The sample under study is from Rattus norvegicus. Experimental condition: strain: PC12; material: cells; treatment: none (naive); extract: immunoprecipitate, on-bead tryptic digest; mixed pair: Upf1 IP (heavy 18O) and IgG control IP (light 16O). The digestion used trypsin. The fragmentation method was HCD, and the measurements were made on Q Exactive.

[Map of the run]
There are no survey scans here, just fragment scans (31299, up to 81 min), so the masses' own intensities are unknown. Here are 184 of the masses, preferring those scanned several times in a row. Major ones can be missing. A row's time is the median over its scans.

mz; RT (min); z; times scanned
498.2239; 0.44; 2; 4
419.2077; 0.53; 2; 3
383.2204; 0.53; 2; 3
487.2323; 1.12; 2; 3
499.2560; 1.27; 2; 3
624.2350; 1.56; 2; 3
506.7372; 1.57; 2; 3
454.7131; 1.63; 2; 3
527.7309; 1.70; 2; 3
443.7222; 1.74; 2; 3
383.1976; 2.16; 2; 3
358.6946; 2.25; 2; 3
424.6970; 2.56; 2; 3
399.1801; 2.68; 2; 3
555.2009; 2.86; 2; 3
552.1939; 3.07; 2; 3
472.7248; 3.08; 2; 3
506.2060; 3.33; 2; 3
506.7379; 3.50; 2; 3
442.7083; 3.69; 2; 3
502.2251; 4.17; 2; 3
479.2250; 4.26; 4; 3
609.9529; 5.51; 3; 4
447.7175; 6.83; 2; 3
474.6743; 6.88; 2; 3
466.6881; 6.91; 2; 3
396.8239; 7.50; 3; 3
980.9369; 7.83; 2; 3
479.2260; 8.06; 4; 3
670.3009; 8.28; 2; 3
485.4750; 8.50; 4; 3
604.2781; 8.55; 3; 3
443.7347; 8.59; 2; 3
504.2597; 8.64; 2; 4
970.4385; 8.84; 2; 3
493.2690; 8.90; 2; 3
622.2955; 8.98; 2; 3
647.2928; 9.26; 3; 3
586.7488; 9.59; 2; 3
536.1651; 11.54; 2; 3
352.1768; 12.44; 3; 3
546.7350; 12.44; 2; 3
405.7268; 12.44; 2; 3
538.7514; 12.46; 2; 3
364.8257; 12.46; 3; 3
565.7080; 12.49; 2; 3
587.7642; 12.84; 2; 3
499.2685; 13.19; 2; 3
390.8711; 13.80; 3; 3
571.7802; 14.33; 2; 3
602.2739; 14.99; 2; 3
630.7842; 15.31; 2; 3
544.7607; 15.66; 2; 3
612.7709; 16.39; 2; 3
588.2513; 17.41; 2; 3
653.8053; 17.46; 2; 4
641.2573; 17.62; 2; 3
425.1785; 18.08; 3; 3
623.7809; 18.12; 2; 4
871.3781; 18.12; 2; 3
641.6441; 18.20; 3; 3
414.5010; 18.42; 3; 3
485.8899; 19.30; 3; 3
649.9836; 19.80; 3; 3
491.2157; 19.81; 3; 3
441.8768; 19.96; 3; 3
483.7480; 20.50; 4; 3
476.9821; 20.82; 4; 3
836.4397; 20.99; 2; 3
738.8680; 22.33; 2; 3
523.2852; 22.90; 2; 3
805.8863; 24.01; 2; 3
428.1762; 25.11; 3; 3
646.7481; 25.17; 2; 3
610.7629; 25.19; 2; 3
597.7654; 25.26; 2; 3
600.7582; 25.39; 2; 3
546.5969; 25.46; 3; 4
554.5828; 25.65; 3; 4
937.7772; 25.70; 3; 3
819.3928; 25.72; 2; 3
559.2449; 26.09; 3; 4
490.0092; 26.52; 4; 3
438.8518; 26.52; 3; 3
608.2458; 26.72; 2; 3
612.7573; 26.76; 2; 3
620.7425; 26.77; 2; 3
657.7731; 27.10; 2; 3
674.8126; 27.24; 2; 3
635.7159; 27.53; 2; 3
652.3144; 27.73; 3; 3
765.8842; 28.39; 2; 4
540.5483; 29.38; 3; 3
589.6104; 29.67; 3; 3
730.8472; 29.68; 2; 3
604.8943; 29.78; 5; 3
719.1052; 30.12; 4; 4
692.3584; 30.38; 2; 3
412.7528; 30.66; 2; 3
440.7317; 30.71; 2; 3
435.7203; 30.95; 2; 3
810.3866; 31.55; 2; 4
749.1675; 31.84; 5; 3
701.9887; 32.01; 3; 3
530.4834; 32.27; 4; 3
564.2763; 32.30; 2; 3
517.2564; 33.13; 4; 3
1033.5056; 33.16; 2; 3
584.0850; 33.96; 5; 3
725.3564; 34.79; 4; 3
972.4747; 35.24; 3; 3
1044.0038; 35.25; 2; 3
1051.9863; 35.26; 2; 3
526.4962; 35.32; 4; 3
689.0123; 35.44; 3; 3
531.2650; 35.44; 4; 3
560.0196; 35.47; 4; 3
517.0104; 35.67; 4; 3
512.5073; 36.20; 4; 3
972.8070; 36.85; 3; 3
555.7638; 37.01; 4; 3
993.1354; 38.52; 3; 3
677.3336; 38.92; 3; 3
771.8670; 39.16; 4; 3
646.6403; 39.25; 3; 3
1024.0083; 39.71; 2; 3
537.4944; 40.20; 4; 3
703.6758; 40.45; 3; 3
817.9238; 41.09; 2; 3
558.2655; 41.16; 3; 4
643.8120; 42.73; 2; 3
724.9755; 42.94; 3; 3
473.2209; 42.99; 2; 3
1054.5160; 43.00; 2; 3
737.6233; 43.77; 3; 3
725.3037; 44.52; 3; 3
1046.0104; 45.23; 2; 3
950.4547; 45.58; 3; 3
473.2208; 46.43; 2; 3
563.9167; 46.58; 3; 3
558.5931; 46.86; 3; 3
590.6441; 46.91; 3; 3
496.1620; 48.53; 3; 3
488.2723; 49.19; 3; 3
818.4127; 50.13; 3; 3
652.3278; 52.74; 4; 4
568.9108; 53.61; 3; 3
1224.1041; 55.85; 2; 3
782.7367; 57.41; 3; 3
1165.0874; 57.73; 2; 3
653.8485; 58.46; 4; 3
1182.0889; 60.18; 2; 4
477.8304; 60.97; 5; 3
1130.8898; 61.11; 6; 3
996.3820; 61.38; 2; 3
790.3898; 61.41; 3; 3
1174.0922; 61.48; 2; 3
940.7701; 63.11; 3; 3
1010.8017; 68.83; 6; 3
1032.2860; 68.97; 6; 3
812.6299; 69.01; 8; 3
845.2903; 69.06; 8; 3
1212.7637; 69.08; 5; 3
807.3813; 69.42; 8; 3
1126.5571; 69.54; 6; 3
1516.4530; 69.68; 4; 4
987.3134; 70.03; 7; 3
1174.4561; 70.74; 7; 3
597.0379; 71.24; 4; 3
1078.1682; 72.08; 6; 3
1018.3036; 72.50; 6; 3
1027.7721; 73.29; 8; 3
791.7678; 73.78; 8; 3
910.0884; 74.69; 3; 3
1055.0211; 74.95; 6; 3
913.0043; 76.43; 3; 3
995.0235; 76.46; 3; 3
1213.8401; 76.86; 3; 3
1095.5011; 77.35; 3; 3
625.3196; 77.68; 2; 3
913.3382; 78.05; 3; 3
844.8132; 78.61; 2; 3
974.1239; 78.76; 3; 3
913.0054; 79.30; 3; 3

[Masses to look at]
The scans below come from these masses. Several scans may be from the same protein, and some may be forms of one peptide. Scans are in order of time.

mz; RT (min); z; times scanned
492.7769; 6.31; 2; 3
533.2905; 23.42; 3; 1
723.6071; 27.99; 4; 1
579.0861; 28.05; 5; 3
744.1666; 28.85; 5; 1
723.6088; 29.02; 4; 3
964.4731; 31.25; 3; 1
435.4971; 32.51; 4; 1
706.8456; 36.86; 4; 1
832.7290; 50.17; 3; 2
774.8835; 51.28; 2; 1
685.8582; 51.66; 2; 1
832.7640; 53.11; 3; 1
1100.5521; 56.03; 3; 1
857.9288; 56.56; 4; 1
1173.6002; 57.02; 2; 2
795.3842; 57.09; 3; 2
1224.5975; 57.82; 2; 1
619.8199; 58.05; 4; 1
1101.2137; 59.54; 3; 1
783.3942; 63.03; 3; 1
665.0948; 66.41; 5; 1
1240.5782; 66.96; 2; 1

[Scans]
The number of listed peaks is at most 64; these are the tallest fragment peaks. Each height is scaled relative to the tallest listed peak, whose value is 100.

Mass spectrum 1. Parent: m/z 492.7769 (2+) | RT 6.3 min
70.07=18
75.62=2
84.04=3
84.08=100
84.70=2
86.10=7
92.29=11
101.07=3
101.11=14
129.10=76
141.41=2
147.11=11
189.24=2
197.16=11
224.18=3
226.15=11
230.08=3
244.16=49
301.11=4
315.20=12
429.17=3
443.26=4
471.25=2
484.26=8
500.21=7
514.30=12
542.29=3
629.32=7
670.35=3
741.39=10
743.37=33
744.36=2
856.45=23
Sequence: KLNDAQAPK
How sure: almost certain, 99%
From: Immunoglobulin G-binding protein A (spa, P38507, Staphylococcus aureus), a common contaminant
Peak labels: y1 147.11; y2 244.16; y3 315.20; y4 443.26; y5 514.30; y6 629.32; y7 743.37; y8 856.45; b4 471.25; b5 542.29; b6 670.35; b7 741.39; y1-H2O 129.10; y2-H2O 226.15; b2-H2O 224.18; a1 101.11; precursor-NH3++ 484.26; internal ND 230.08; internal NDA 301.11; internal NDAQ 429.17; immonium P 70.07; immonium Q-NH3 84.04; immonium K-NH3 84.08; immonium L/I 86.10; immonium Q 101.07

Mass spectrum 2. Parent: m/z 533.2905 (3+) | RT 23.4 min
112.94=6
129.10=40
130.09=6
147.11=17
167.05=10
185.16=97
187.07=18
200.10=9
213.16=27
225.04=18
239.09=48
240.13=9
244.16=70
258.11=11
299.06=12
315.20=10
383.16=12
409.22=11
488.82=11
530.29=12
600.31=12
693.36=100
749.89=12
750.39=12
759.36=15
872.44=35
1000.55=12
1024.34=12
Sequence: VLGEAQKLNDSQAPK
How sure: almost certain, 99%
From: Immunoglobulin G-binding protein A (spa, P38507, Staphylococcus aureus), a common contaminant
Peak labels: y1 147.11; y2 244.16; y3 315.20; y5 530.29; y7 759.36; y8 872.44; y11++ 600.31; y13++ 693.36; y14++ 749.89; b2 213.16; y1-H2O 129.10; y1-NH3 130.09; a2 185.16; internal GE 187.07; internal AQ 200.10; internal GEA 258.11; y14++ 13C 750.39

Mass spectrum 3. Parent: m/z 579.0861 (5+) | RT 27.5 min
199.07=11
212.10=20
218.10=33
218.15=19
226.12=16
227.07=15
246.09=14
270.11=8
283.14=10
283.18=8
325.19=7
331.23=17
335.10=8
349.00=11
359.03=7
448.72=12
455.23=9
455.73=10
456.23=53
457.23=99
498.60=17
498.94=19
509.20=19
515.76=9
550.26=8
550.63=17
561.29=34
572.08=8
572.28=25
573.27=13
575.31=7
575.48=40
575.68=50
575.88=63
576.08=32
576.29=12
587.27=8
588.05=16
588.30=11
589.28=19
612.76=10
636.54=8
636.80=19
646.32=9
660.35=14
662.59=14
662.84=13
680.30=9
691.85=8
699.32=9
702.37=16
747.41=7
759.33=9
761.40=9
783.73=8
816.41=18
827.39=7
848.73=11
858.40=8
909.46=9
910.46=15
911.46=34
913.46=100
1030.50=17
Sequence: EDGNKPGKEDGN(deam)GVHVVKPGDTVN(deam)DIAK
How sure: about even, 60%
Could also be: EDGN(deam)KPGKEDGNGVHVVKPGDTVN(deam)DIAK (less likely, 5%); EDGNKPGKEDGNGVHVVKPGDTVN(deam)DIAK via the M+1 peak (less likely, 5%)
From: Immunoglobulin G-binding protein A (spa, P38507, Staphylococcus aureus), a common contaminant, if the peptide is right
Peak labels under the best match: y2 218.15; y3 331.23; y5 561.29; y6 660.35; y7 761.40; y10 1030.50; y10++ 515.76; y14++ 747.41; y14+++ 498.60; y16+++ 550.63; y18++ 911.46; y19+++ 646.32; b2-H2O 227.07; b7-H2O 680.30; b12-H2O++ 612.76; b15-H2O++ 759.33; b17-H2O++ 858.40; precursor-H2O^5 575.48; precursor-NH3^5 575.68; internal PGD 270.11; internal KPG 283.18; y14+++ 13C 498.94; precursor-NH3^5 13C 575.88; precursor-NH3^5 13C2 576.08; precursor-NH3^5 13C3 576.29

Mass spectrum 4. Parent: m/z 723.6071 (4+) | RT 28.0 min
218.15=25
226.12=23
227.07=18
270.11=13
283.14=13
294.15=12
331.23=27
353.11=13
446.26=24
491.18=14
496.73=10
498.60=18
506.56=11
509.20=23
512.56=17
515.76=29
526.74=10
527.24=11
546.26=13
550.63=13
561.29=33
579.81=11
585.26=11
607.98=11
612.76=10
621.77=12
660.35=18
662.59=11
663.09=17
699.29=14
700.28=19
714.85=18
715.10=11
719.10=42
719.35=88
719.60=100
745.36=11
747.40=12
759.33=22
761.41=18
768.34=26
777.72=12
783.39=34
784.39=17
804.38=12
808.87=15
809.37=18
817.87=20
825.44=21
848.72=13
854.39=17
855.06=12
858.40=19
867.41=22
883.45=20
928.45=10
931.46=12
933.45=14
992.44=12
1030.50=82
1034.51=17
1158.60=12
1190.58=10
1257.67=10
Sequence: EDGNKPGKEDGN(deam)GVHVVKPGDTVN(deam)DIAK
How sure: about even, 50%
Could also be: EDGN(deam)KPGKEDGNGVHVVKPGDTVN(deam)DIAK (less likely, 35%)
Positional isomers that this scan does not fully resolve.
From: Immunoglobulin G-binding protein A (spa, P38507, Staphylococcus aureus), a common contaminant
Peak labels under the best match: y2 218.15; y3 331.23; y4 446.26; y5 561.29; y6 660.35; y7 761.41; y9 933.45; y10 1030.50; y10++ 515.76; y11 1158.60; y11++ 579.81; y12 1257.67; y14++ 747.40; y14+++ 498.60; y16++ 825.44; y16+++ 550.63; y18+++ 607.98; y23+++ 783.39; y26++++ 662.59; b12++ 621.77; b15++ 768.34; b15+++ 512.56; b16++ 817.87; b17++ 867.41; b18++ 931.46; b23+++ 777.72; b25+++ 854.39; b2-H2O 227.07; b8-NH3 809.37; b10-H2O++ 526.74; b12-H2O++ 612.76; b15-H2O++ 759.33; b16-H2O++ 808.87; b17-H2O++ 858.40; precursor-H2O++++ 719.10; precursor-NH3++++ 719.35; internal PGD 270.11; internal GVH 294.15; b10-H2O++ 13C 527.24; precursor-NH3++++ 13C 719.60

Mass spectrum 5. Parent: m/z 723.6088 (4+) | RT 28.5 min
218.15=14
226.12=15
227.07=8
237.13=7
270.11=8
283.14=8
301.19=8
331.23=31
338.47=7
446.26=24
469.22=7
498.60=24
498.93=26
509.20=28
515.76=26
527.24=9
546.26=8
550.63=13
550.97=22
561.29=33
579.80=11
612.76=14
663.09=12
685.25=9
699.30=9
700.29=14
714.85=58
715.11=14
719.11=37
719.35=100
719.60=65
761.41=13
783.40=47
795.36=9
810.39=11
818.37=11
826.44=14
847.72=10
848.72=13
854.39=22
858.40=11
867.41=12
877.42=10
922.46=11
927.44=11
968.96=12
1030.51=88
Sequence: EDGNKPGKEDGNGVHVVKPGDTVN(deam)DIAK via the M+1 peak
How sure: less likely, 35%
Could also be: EDGNKPGKEDGN(deam)GVHVVKPGDTVN(deam)DIAK (less likely, 35%); EDGN(deam)KPGKEDGNGVHVVKPGDTVN(deam)DIAK (less likely, 15%)
From: Immunoglobulin G-binding protein A (spa, P38507, Staphylococcus aureus), a common contaminant
Peak labels under the best match: y2 218.15; y3 331.23; y4 446.26; y5 561.29; y10 1030.51; y10++ 515.76; y11++ 579.80; y14+++ 498.60; y16+++ 550.63; b2-H2O 227.07; b9-H2O++ 469.22; b12-NH3++ 612.76; b17-NH3++ 858.40; b18-NH3++ 922.46; precursor-NH3++++ 719.11; internal PGD 270.11; internal PGKED 527.24; y14+++ 13C 498.93

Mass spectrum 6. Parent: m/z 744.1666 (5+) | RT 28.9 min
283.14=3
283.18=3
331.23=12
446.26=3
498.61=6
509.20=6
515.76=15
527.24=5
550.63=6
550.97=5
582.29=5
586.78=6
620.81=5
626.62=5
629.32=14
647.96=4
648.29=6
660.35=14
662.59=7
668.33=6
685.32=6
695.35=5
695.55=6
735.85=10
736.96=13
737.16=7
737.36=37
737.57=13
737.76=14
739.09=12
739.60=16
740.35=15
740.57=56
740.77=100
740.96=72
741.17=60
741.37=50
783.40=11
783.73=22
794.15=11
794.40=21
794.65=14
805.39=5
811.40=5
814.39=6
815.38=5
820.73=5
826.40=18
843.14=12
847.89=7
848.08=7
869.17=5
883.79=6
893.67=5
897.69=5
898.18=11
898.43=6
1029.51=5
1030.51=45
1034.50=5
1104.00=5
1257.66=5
Sequence: EDGNKPGKEDGNKPGKEDGN(deam)GVHVVKPGDTVN(deam)DIAK
How sure: about even, 50%
Could also be: EDGNKPGKEDGNKPGKEDGNGVHVVKPGDTVN(deam)DIAK via the M+1 peak (less likely, 15%); EDGNKPGKEDGN(deam)KPGKEDGNGVHVVKPGDTVN(deam)DIAK (less likely, 5%)
From: Immunoglobulin G-binding protein A (spa, P38507, Staphylococcus aureus), a common contaminant, if the peptide is right
Peak labels under the best match: y3 331.23; y4 446.26; y6 660.35; y10 1030.51; y10++ 515.76; y12 1257.66; y14+++ 498.61; y16+++ 550.63; y23+++ 783.40; y34^5 695.35; b8 826.40; b13++ 685.32; b24+++ 820.73; y12-NH3++ 620.81; b22-NH3++ 1104.00; precursor-H2O^5 740.57; precursor-NH3^5 740.77; internal KPG 283.18; internal PGKED 527.24; y34^5 13C 695.55; precursor-NH3^5 13C 740.96; precursor-NH3^5 13C2 741.17; precursor-NH3^5 13C3 741.37; y23+++ 13C 783.73

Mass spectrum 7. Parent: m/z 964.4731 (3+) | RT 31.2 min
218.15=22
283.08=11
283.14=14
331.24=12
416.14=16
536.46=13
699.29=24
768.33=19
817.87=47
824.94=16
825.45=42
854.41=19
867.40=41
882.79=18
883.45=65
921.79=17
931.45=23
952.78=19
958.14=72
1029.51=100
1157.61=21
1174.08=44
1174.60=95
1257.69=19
Sequence: EDGNKPGKEDGN(deam)GVHVVKPGDTVNDIAK via the M+1 peak
How sure: highly likely, 90%
From: Immunoglobulin G-binding protein A (spa, P38507, Staphylococcus aureus), a common contaminant
Peak labels: y2 218.15; y3 331.24; y10 1029.51; y11 1157.61; y16++ 824.94; y23++ 1174.08; b4 416.14; b15++ 768.33; b16++ 817.87; b17++ 867.40; b18++ 931.45; precursor-H2O+++ 958.14

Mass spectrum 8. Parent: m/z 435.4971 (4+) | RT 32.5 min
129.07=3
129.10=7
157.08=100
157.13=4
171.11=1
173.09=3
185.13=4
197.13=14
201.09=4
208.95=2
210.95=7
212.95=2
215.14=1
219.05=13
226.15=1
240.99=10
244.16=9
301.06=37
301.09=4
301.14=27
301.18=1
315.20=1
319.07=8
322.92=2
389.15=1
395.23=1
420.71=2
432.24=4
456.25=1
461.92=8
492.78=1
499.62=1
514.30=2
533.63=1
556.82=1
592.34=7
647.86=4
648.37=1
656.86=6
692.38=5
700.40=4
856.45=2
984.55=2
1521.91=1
Compared with scan 1, the neutral mass is about 754.42 Da heavier. Recurring here: that scan's y2, y3, y5 and y8.
Sequence: EILAEAKKLNDAQAPK
How sure: almost certain, 99%
From: Immunoglobulin G-binding protein A (spa, P38507, Staphylococcus aureus), a common contaminant
Peak labels: y2 244.16; y3 315.20; y5 514.30; y8 856.45; y9 984.55; y9++ 492.78; y10++ 556.82; y11++ 592.34; y11+++ 395.23; y12++ 656.86; y13++ 692.38; y13+++ 461.92; y14+++ 499.62; y1-H2O 129.10; y2-H2O 226.15; y12-H2O++ 647.86; a2 215.14

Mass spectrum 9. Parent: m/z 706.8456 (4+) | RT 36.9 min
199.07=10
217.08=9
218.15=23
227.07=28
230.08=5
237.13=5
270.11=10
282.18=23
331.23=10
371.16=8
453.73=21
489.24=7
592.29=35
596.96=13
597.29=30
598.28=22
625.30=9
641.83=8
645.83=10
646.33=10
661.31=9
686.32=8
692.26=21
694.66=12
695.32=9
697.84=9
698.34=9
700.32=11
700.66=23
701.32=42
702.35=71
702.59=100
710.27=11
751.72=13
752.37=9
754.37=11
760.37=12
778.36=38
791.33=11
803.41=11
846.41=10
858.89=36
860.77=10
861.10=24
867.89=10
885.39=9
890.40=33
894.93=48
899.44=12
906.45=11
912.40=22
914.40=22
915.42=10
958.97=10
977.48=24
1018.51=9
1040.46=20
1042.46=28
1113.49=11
Sequence: EDGN(deam)GVHVVKPGDTVNDIAKAN(deam)GTTADK
How sure: more likely than not, 80%
From: Immunoglobulin G-binding protein A (spa, P38507, Staphylococcus aureus), a common contaminant, if the peptide is right
Peak labels: y6 592.29; y8 778.36; y9 906.45; y9++ 453.73; y10 977.48; y10++ 489.24; y15++ 760.37; y17++ 846.41; y18++ 894.93; y18+++ 596.96; y19++ 958.97; y24+++ 803.41; y26+++ 860.77; y26++++ 645.83; b7 710.27; b17++ 867.89; b2-H2O 227.07; b7-H2O 692.26; b8-H2O 791.33; b9-H2O 890.40; b10-H2O 1018.51; b14-NH3++ 695.32; b17-H2O++ 858.89; b18-H2O++ 915.42; a2 217.08; precursor-H2O++++ 702.35; precursor-NH3++++ 702.59; internal ND 230.08; internal VH 237.13; internal PGD 270.11; internal PGDT 371.16; y26+++ 13C 861.10

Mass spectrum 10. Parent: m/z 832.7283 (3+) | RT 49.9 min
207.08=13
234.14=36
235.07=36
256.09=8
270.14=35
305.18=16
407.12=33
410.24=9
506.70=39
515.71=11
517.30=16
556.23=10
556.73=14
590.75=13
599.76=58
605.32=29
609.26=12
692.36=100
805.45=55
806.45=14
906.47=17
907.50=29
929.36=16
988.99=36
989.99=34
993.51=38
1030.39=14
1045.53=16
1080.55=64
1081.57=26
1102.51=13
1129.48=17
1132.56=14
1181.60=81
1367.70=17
Sequence: M(ox)SGDFSDNVSVSVTSSTISSSVASK via the M+1 peak
How sure: about even, 55%
From: Keratin, type II cytoskeletal 2 epidermal (Krt2, Q6IG02) (or a close relative), a common contaminant, if the peptide is right
Peak labels: y2 234.14; y3 305.18; b2 235.07; b4 407.12; a2 207.08

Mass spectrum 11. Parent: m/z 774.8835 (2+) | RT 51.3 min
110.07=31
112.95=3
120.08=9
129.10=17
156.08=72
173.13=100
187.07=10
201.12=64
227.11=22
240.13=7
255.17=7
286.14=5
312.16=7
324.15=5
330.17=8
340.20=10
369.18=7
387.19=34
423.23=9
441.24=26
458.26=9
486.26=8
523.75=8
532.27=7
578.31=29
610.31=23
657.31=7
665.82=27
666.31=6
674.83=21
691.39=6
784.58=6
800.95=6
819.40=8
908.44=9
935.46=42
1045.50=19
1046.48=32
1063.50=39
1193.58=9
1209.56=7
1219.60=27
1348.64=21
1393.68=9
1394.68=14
Sequence: SLEGVQDELHTLAH
How sure: almost certain, 99%
From: Tyrosine 3-monooxygenase (Th, P04177)
Peak labels: y1 156.08; y2 227.11; y3 340.20; y4 441.24; y5 578.31; y6 691.39; y8 935.46; y9 1063.50; y11 1219.60; y11++ 610.31; y12 1348.64; y12++ 674.83; b2 201.12; b3 330.17; b4 387.19; b5 486.26; y4-H2O 423.23; y9-H2O 1045.50; y9-NH3 1046.48; y9-NH3++ 523.75; y12-H2O++ 665.82; y12-NH3++ 666.31; b3-H2O 312.16; b4-H2O 369.18; a2 173.13; a5 458.26; internal EG 187.07; internal EGV 286.14; immonium H 110.07

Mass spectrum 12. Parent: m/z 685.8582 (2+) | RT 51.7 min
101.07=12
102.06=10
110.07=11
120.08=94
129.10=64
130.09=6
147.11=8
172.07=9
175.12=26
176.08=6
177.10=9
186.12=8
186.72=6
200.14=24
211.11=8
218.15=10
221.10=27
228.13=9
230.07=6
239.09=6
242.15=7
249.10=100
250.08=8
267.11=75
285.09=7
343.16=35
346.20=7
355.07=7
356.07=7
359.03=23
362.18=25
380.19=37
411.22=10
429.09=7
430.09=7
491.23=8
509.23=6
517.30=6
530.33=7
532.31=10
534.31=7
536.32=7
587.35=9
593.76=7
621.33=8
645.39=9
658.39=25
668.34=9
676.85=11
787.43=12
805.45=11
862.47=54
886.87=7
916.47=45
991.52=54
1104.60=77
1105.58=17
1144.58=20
Sequence: EHLEGFQLLER
How sure: almost certain, 99%
From: Tyrosine 3-monooxygenase (Th, P04177)
Peak labels: y1 175.12; y4 530.33; y5 658.39; y6 805.45; y7 862.47; y8 991.52; y9 1104.60; y10++ 621.33; b2 267.11; b3 380.19; b4 509.23; b2-H2O 249.10; b3-H2O 362.18; b4-H2O 491.23; a1 102.06; precursor-H2O++ 676.85; internal QL 242.15; immonium Q 101.07; immonium H 110.07; immonium F 120.08

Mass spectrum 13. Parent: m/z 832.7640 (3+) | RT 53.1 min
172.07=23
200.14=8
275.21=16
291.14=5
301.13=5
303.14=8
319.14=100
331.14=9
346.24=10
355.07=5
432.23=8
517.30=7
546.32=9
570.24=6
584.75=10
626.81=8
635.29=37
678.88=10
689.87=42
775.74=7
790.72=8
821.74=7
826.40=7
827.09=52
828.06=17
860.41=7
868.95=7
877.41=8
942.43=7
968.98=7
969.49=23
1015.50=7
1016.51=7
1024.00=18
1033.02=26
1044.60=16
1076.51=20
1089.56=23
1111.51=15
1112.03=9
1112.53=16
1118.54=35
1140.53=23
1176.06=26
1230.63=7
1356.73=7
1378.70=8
Sequence: NGFIQSLKDDPSQSANLLAEAKK with a sodium ion in place of a proton (+21.982 Da) (unlocalised)
How sure: about even, 40%
From: Immunoglobulin G-binding protein A (spa, P38507, Staphylococcus aureus), a common contaminant, if the peptide is right
Peak labels: y2 275.21; y3 346.24; y5 546.32; y10 1044.60; y13 1356.73; y13++ 678.88; y16++ 868.95; y18++ 968.98; y19++ 1033.02; y20++ 1089.56; y21+++ 775.74; b2 172.07; b3 319.14; b4 432.23; b10 1140.53; b3-H2O 301.13; a3 291.14; a10 1112.53; precursor-NH3+++ 827.09; internal AK 200.14

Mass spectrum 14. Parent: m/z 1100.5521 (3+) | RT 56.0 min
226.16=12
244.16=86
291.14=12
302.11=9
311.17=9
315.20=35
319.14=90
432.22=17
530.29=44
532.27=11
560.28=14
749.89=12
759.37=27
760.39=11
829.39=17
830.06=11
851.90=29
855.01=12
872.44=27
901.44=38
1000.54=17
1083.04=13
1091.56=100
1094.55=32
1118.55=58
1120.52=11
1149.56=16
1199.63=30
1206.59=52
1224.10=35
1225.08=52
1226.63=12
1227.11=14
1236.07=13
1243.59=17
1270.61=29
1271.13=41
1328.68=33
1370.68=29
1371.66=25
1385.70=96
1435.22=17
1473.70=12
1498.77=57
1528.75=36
Compared with scan 2, the neutral mass is about 1701.78 Da heavier. Recurring here: scan 2's y2, y3, y5, y7, y8 and y14++.
Sequence: NGFIQSLKDDPSQSANVLGEAQKLNDSQAPK
How sure: almost certain, 99%
From: Immunoglobulin G-binding protein A (spa, P38507, Staphylococcus aureus), a common contaminant
Peak labels: y2 244.16; y3 315.20; y5 530.29; y7 759.37; y8 872.44; y9 1000.54; y11 1199.63; y12 1328.68; y13 1385.70; y14 1498.77; y14++ 749.89; y21++ 1091.56; y23++ 1206.59; y26++ 1370.68; b3 319.14; b4 432.22; b5 560.28; b7 760.39; b10 1118.55; b16++ 851.90; b17++ 901.44; b24++ 1271.13; b29++ 1528.75; y2-H2O 226.16; y21-NH3++ 1083.04; b3-NH3 302.11; a3 291.14; precursor-H2O+++ 1094.55

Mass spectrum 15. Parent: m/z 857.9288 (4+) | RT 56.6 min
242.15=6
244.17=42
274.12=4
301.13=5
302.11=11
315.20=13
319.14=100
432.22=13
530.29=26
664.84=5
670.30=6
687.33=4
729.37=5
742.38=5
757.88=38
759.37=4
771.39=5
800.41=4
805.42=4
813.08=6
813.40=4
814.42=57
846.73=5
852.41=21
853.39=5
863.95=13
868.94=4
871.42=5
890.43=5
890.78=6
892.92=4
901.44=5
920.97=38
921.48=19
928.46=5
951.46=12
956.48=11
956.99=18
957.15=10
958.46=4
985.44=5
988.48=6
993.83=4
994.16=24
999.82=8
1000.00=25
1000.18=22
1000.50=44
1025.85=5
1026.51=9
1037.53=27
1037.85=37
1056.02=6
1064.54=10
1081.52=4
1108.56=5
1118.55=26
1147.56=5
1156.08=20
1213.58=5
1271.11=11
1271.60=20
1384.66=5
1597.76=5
Sequence: NGFIQSLKDDPSQSANVLWEAQKLNDSQAPK
How sure: more likely than not, 75%
Peak labels: y2 244.17; y3 315.20; y5 530.29; y7 759.37; y12++ 664.84; y13++ 757.88; y14++ 814.42; y15++ 863.95; y16++ 920.97; y17++ 956.48; y18++ 1000.00; y21++ 1156.08; y22++ 1213.58; y23++ 1271.11; y24+++ 890.43; y26+++ 957.15; y27+++ 999.82; y28+++ 1037.53; b3 319.14; b4 432.22; b10 1118.55; b17++ 901.44; b24+++ 890.78; y14-H2O++ 805.42; y21-NH3++ 1147.56; b3-H2O 301.13; b3-NH3 302.11; b7-H2O 742.38; b17-NH3++ 892.92; internal IQ 242.15; y17++ 13C 956.99; y18++ 13C 1000.50

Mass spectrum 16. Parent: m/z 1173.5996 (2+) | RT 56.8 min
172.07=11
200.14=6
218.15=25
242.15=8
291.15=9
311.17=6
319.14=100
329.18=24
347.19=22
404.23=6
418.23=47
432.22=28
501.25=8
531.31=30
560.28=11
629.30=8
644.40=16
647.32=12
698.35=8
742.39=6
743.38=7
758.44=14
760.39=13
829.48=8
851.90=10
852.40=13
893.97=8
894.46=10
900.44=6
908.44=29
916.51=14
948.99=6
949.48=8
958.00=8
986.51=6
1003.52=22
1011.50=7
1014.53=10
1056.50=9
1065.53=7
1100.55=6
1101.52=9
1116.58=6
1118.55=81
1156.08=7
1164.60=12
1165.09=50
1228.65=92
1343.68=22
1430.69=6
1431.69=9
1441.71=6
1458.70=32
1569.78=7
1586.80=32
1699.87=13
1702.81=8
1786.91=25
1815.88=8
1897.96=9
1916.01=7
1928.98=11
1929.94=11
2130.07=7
Sequence: NGFIQSLKDDPSQSANLLAEAK
How sure: almost certain, 99%
From: Immunoglobulin G-binding protein A (spa, P38507, Staphylococcus aureus), a common contaminant
Peak labels: y2 218.15; y3 347.19; y4 418.23; y5 531.31; y6 644.40; y7 758.44; y8 829.48; y9 916.51; y12 1228.65; y13 1343.68; y14 1458.70; y15 1586.80; y16 1699.87; y17 1786.91; y17++ 893.97; y18++ 958.00; y19++ 1014.53; y21++ 1116.58; b2 172.07; b3 319.14; b4 432.22; b5 560.28; b6 647.32; b7 760.39; b9 1003.52; b10 1118.55; b13 1430.69; b16 1702.81; b16++ 851.90; b17 1815.88; b17++ 908.44; b18 1928.98; b21++ 1100.55; y2-H2O 200.14; y3-H2O 329.18; y15-NH3 1569.78; y18-NH3 1897.96; y18-H2O++ 948.99; y18-NH3++ 949.48; b6-H2O 629.30; b7-H2O 742.39; b10-NH3 1101.52; b20-NH3++ 1056.50; a3 291.15; a4 404.23; precursor-H2O++ 1164.60; precursor-NH3++ 1165.09; internal IQ 242.15; b13 13C 1431.69

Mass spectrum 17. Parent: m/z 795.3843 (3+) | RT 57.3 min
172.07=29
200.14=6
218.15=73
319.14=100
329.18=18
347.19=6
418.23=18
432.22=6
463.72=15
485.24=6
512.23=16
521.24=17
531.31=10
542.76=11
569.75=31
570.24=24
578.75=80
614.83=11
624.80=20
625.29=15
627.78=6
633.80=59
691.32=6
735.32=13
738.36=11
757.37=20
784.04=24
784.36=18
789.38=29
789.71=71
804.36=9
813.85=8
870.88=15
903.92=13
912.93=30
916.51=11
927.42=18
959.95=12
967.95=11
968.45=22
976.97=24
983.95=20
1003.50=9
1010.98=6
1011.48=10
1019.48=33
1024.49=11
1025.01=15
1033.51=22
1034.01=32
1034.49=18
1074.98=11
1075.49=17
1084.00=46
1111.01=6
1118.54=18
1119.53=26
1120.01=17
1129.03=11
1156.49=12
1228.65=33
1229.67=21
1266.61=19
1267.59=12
Relative to scan 16, the neutral mass is about 37.95 Da heavier. Recurring here: scan 16's b4, b9, y2, y3, y4, y5, y9 and y12. Shifted by that mass, divided by the ion's charge: that scan's b10 to 1156.49, b16++ to 870.88, b17++ to 927.42, b21++ to 1119.53, y17++ to 912.93.
Sequence: NGFIQSLKDDPSQSANLLAEAK plus a calcium ion in place of two protons (+37.947 Da), site not determined
How sure: highly likely, 90%
From: Immunoglobulin G-binding protein A (spa, P38507, Staphylococcus aureus), a common contaminant
Peak labels: y2 218.15; y3 347.19; y4 418.23; y5 531.31; y9 916.51; y12 1228.65; y12++ 614.83; y13++ 691.32; y17++ 912.93; y18++ 976.97; y19++ 1033.51; y20+++ 738.36; y21+++ 757.37; b2 172.07; b3 319.14; b4 432.22; b9 1003.50; b10 1156.49; b10++ 578.75; b15++ 813.85; b16++ 870.88; b17++ 927.42; b18++ 983.95; b19++ 1019.48; b20++ 1084.00; b21++ 1119.53; y2-H2O 200.14; y3-H2O 329.18; y15-NH3++ 804.36; y17-H2O++ 903.92; y18-H2O++ 967.95; y18-NH3++ 968.45; y19-H2O++ 1024.49; y19-NH3++ 1025.01; b10-H2O++ 569.75; b10-NH3++ 570.24; b19-NH3++ 1010.98; b20-H2O++ 1074.98; b20-NH3++ 1075.49; b21-NH3++ 1111.01; precursor-H2O+++ 789.38; precursor-NH3+++ 789.71; b19-NH3++ 13C 1011.48; y19++ 13C 1034.01

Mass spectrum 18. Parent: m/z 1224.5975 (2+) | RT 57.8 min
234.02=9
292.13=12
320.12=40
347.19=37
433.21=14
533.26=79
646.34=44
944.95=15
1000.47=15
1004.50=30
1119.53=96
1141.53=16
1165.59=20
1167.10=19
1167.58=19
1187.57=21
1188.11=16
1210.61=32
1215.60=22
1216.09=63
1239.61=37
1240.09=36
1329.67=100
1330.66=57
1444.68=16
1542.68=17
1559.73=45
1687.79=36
Sequence: N(deam)GFIQSLKDDPSQSANVLGEAQ(deam)K
How sure: more likely than not, 80%
From: Immunoglobulin G-binding protein A (spa, P38507, Staphylococcus aureus), a common contaminant, if the peptide is right
Peak labels: y3 347.19; y5 533.26; y6 646.34; y13 1329.67; y14 1444.68; y15 1559.73; y16 1687.79; y22++ 1167.10; b3 320.12; b4 433.21; b9 1004.50; b10 1119.53; y15-NH3 1542.68; a3 292.13; precursor-H2O++ 1215.60; precursor-NH3++ 1216.09

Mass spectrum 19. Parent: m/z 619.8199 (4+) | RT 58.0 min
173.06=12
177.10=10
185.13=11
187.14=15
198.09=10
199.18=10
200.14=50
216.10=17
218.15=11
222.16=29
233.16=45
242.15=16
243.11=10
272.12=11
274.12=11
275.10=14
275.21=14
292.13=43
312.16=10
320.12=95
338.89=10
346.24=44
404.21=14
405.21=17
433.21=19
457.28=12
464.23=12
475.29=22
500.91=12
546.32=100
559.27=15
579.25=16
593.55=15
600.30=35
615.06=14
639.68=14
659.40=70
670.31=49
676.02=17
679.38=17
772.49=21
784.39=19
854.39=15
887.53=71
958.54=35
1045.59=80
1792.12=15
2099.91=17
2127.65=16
Sequence: N(deam)GFIQSLKDDPSQSAN(deam)LLAEAKK
How sure: highly likely, 95%
From: Immunoglobulin G-binding protein A (spa, P38507, Staphylococcus aureus), a common contaminant
Peak labels: y2 275.21; y3 346.24; y4 475.29; y5 546.32; y6 659.40; y7 772.49; y8 887.53; y10 1045.59; b2 173.06; b3 320.12; b4 433.21; y4-H2O 457.28; a3 292.13; a4 405.21; internal LA 185.13; internal QS-H2O 198.09; internal AK 200.14; internal QS 216.10; internal IQ 242.15; internal AEA 272.12

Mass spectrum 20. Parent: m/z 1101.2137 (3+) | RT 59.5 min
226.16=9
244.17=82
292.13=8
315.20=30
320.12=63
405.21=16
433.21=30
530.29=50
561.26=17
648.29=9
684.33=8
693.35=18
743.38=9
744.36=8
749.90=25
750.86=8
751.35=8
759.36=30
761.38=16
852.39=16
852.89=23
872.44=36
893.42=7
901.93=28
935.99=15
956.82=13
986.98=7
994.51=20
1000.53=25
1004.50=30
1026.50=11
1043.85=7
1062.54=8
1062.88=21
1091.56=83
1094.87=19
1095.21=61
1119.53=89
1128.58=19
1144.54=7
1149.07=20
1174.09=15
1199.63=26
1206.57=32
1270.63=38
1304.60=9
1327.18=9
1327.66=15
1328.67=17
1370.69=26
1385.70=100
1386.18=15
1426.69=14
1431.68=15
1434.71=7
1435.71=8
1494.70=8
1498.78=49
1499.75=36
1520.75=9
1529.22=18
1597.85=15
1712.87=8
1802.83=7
Sequence: N(deam)GFIQSLKDDPSQSANVLGEAQKLNDSQAPK via the M+1 peak
How sure: highly likely, 90%
From: Immunoglobulin G-binding protein A (spa, P38507, Staphylococcus aureus), a common contaminant
Peak labels: y2 244.17; y3 315.20; y5 530.29; y7 759.36; y8 872.44; y9 1000.53; y10 1128.58; y11 1199.63; y12 1328.67; y13 1385.70; y13++ 693.35; y14 1498.78; y14++ 749.90; y15 1597.85; y21++ 1091.56; y22++ 1149.07; y23++ 1206.57; y24++ 1270.63; y25++ 1327.18; y26++ 1370.69; y27++ 1434.71; y28+++ 994.51; y30+++ 1062.54; b3 320.12; b4 433.21; b5 561.26; b6 648.29; b7 761.38; b9 1004.50; b10 1119.53; b13 1431.68; b16++ 852.39; b17 1802.83; b17++ 901.93; b19++ 986.98; b26++ 1386.18; b29++ 1529.22; y2-H2O 226.16; b7-H2O 743.38; b7-NH3 744.36; b14-H2O++ 750.86; b14-NH3++ 751.35; b17-NH3++ 893.42; b29-NH3++ 1520.75; a3 292.13; a4 405.21; precursor-H2O+++ 1094.87; precursor-NH3+++ 1095.21; b16++ 13C 852.89; y30+++ 13C 1062.88

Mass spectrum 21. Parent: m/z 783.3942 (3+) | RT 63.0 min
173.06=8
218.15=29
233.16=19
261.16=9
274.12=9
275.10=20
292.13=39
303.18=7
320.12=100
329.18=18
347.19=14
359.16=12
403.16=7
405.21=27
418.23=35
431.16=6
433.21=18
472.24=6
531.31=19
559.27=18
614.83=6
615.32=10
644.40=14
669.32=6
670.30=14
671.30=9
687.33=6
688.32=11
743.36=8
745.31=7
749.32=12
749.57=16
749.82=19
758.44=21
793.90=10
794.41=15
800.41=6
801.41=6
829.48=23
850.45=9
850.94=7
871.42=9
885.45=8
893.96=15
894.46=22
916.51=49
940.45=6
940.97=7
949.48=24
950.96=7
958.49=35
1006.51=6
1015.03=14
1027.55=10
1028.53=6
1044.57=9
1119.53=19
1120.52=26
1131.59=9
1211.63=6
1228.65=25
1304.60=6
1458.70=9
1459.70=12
Against scan 16, this peptide measures about 1.98 Da heavier. The peaks in common include that scan's y5, y6, y7, y8, y9, y12, y14 and y17++. Moved by the same mass: that scan's b10 to 1120.52.
Sequence: N(deam)GFIQ(deam)SLKDDPSQSANLLAEAK
How sure: more likely than not, 80%
Could also be: N(deam)GFIQSLKDDPSQSANLLAEAK via the M+1 peak (less likely, 15%)
The extra dalton could be deamidation or an isotope peak.
From: Immunoglobulin G-binding protein A (spa, P38507, Staphylococcus aureus), a common contaminant
Peak labels under the best match: y2 218.15; y3 347.19; y4 418.23; y5 531.31; y6 644.40; y7 758.44; y8 829.48; y9 916.51; y10 1044.57; y11 1131.59; y12 1228.65; y12++ 614.83; y14 1458.70; y15++ 793.90; y16++ 850.45; y17++ 893.96; y18++ 958.49; y19++ 1015.03; b2 173.06; b3 320.12; b4 433.21; b10 1120.52; b12 1304.60; y3-H2O 329.18; y12-NH3 1211.63; y17-NH3++ 885.45; y18-H2O++ 949.48; y19-NH3++ 1006.51; a3 292.13; a4 405.21; internal FI-CO 233.16; internal FI 261.16; internal KDD 359.16; internal LKDD 472.24; y15++ 13C 794.41; y17++ 13C 894.46; y14 13C 1459.70

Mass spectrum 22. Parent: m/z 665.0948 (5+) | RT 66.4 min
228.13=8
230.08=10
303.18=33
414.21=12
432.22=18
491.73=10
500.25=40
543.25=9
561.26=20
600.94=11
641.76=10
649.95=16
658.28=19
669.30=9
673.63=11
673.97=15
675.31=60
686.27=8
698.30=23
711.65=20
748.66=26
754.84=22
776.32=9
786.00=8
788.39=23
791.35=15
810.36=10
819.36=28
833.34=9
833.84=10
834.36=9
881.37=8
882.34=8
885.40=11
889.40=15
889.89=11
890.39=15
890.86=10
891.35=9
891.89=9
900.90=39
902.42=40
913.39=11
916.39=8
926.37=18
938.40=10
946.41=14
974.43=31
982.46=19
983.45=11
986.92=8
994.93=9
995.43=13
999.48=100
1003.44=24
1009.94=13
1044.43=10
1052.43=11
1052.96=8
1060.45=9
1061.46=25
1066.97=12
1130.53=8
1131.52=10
Sequence: not identified

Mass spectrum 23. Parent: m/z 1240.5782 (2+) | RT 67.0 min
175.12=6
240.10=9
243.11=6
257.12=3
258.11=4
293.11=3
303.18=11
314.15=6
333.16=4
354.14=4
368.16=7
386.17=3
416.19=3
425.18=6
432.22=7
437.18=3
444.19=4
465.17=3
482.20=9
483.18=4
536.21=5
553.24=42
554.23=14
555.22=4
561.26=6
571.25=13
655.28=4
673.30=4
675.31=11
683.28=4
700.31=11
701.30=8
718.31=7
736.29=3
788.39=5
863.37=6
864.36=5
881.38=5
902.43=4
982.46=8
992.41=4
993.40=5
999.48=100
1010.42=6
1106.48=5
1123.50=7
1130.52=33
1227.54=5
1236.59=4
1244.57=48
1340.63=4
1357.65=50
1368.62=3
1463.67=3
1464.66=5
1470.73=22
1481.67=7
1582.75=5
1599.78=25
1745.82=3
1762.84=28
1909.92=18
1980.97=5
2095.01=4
Sequence: EQQNAFYEILNMPNLNEEQR
How sure: almost certain, 99%
From: Immunoglobulin G-binding protein A (spa, P38507, Staphylococcus aureus), a common contaminant
Peak labels: y1 175.12; y2 303.18; y3 432.22; y4 561.26; y5 675.31; y6 788.39; y7 902.43; y8 999.48; y9 1130.52; y10 1244.57; y11 1357.65; y12 1470.73; y13 1599.78; y14 1762.84; y15 1909.92; b2 258.11; b3 386.17; b5 571.25; b6 718.31; b7 881.38; b8 1010.42; b9 1123.50; b10 1236.59; b12 1481.67; y8-NH3 982.46; y10-NH3 1227.54; y11-NH3 1340.63; y13-NH3 1582.75; y14-NH3 1745.82; b2-H2O 240.10; b3-H2O 368.16; b4-H2O 482.20; b4-NH3 483.18; b5-H2O 553.24; b6-H2O 700.31; b7-H2O 863.37; b8-H2O 992.41; b8-NH3 993.40; b9-NH3 1106.48; b12-H2O 1463.67; b12-NH3 1464.66; internal QN 243.11; internal QQ 257.12; internal YE 293.11; internal QNA 314.15; internal NAF 333.16

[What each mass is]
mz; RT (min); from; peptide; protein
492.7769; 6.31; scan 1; KLNDAQAPK; spa of Staphylococcus aureus, a contaminant
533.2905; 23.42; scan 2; VLGEAQKLNDSQAPK; spa of Staphylococcus aureus, a contaminant
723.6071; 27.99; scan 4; EDGNKPGKEDGN(deam)GVHVVKPGDTVN(deam)DIAK (site uncertain); spa of Staphylococcus aureus, a contaminant
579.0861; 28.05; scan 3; EDGNKPGKEDGN(deam)GVHVVKPGDTVN(deam)DIAK (uncertain); spa of Staphylococcus aureus, a contaminant, if the peptide is right
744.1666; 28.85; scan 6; EDGNKPGKEDGNKPGKEDGN(deam)GVHVVKPGDTVN(deam)DIAK (only a guess); spa of Staphylococcus aureus, a contaminant, if the peptide is right
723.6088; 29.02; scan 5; EDGNKPGKEDGNGVHVVKPGDTVN(deam)DIAK via the M+1 peak (modification uncertain); spa of Staphylococcus aureus, a contaminant
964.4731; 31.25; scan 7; EDGNKPGKEDGN(deam)GVHVVKPGDTVNDIAK via the M+1 peak; spa of Staphylococcus aureus, a contaminant
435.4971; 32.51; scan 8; EILAEAKKLNDAQAPK; spa of Staphylococcus aureus, a contaminant
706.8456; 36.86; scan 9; EDGN(deam)GVHVVKPGDTVNDIAKAN(deam)GTTADK (uncertain); spa of Staphylococcus aureus, a contaminant, if the peptide is right
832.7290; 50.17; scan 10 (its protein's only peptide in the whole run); M(ox)SGDFSDNVSVSVTSSTISSSVASK via the M+1 peak (uncertain); Krt2 (or a close relative), a contaminant, if the peptide is right (rests on one peptide)
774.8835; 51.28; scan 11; SLEGVQDELHTLAH; Th
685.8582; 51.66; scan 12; EHLEGFQLLER; Th
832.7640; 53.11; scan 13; NGFIQSLKDDPSQSANLLAEAKK and a sodium ion in place of a proton (+21.982 Da), position not fixed by the fragments (only a guess); spa of Staphylococcus aureus, a contaminant, if the peptide is right
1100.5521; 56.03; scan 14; NGFIQSLKDDPSQSANVLGEAQKLNDSQAPK; spa of Staphylococcus aureus, a contaminant
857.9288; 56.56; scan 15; NGFIQSLKDDPSQSANVLWEAQKLNDSQAPK (uncertain); -
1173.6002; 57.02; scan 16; NGFIQSLKDDPSQSANLLAEAK; spa of Staphylococcus aureus, a contaminant
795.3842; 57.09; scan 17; NGFIQSLKDDPSQSANLLAEAK with a calcium ion in place of two protons (+37.947 Da); the site is not settled; spa of Staphylococcus aureus, a contaminant
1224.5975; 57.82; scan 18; N(deam)GFIQSLKDDPSQSANVLGEAQ(deam)K (uncertain); spa of Staphylococcus aureus, a contaminant, if the peptide is right
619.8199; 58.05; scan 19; N(deam)GFIQSLKDDPSQSAN(deam)LLAEAKK; spa of Staphylococcus aureus, a contaminant
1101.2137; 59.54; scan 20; N(deam)GFIQSLKDDPSQSANVLGEAQKLNDSQAPK via the M+1 peak; spa of Staphylococcus aureus, a contaminant
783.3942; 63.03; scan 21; N(deam)GFIQ(deam)SLKDDPSQSANLLAEAK (uncertain); spa of Staphylococcus aureus, a contaminant
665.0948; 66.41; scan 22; unassigned; -
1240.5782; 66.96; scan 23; EQQNAFYEILNMPNLNEEQR; spa of Staphylococcus aureus, a contaminant

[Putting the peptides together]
- Scans 1, 2, 4, 5, 7, 8, 14, 16, 17, 19, 20, 21 and 23: 8 peptides of Immunoglobulin G-binding protein A (spa, P38507, Staphylococcus aureus), a common contaminant. These scans cover residues 62-92, 161-203, 261-269, 312-327 and 401-428 of its 508 residues. Scans 3, 6, 9, 13 and 18 may belong here too.
- Scans 11 and 12: 2 peptides of Tyrosine 3-monooxygenase (Th, P04177). These scans cover residues 251-261 and 479-492 of its 498 residues.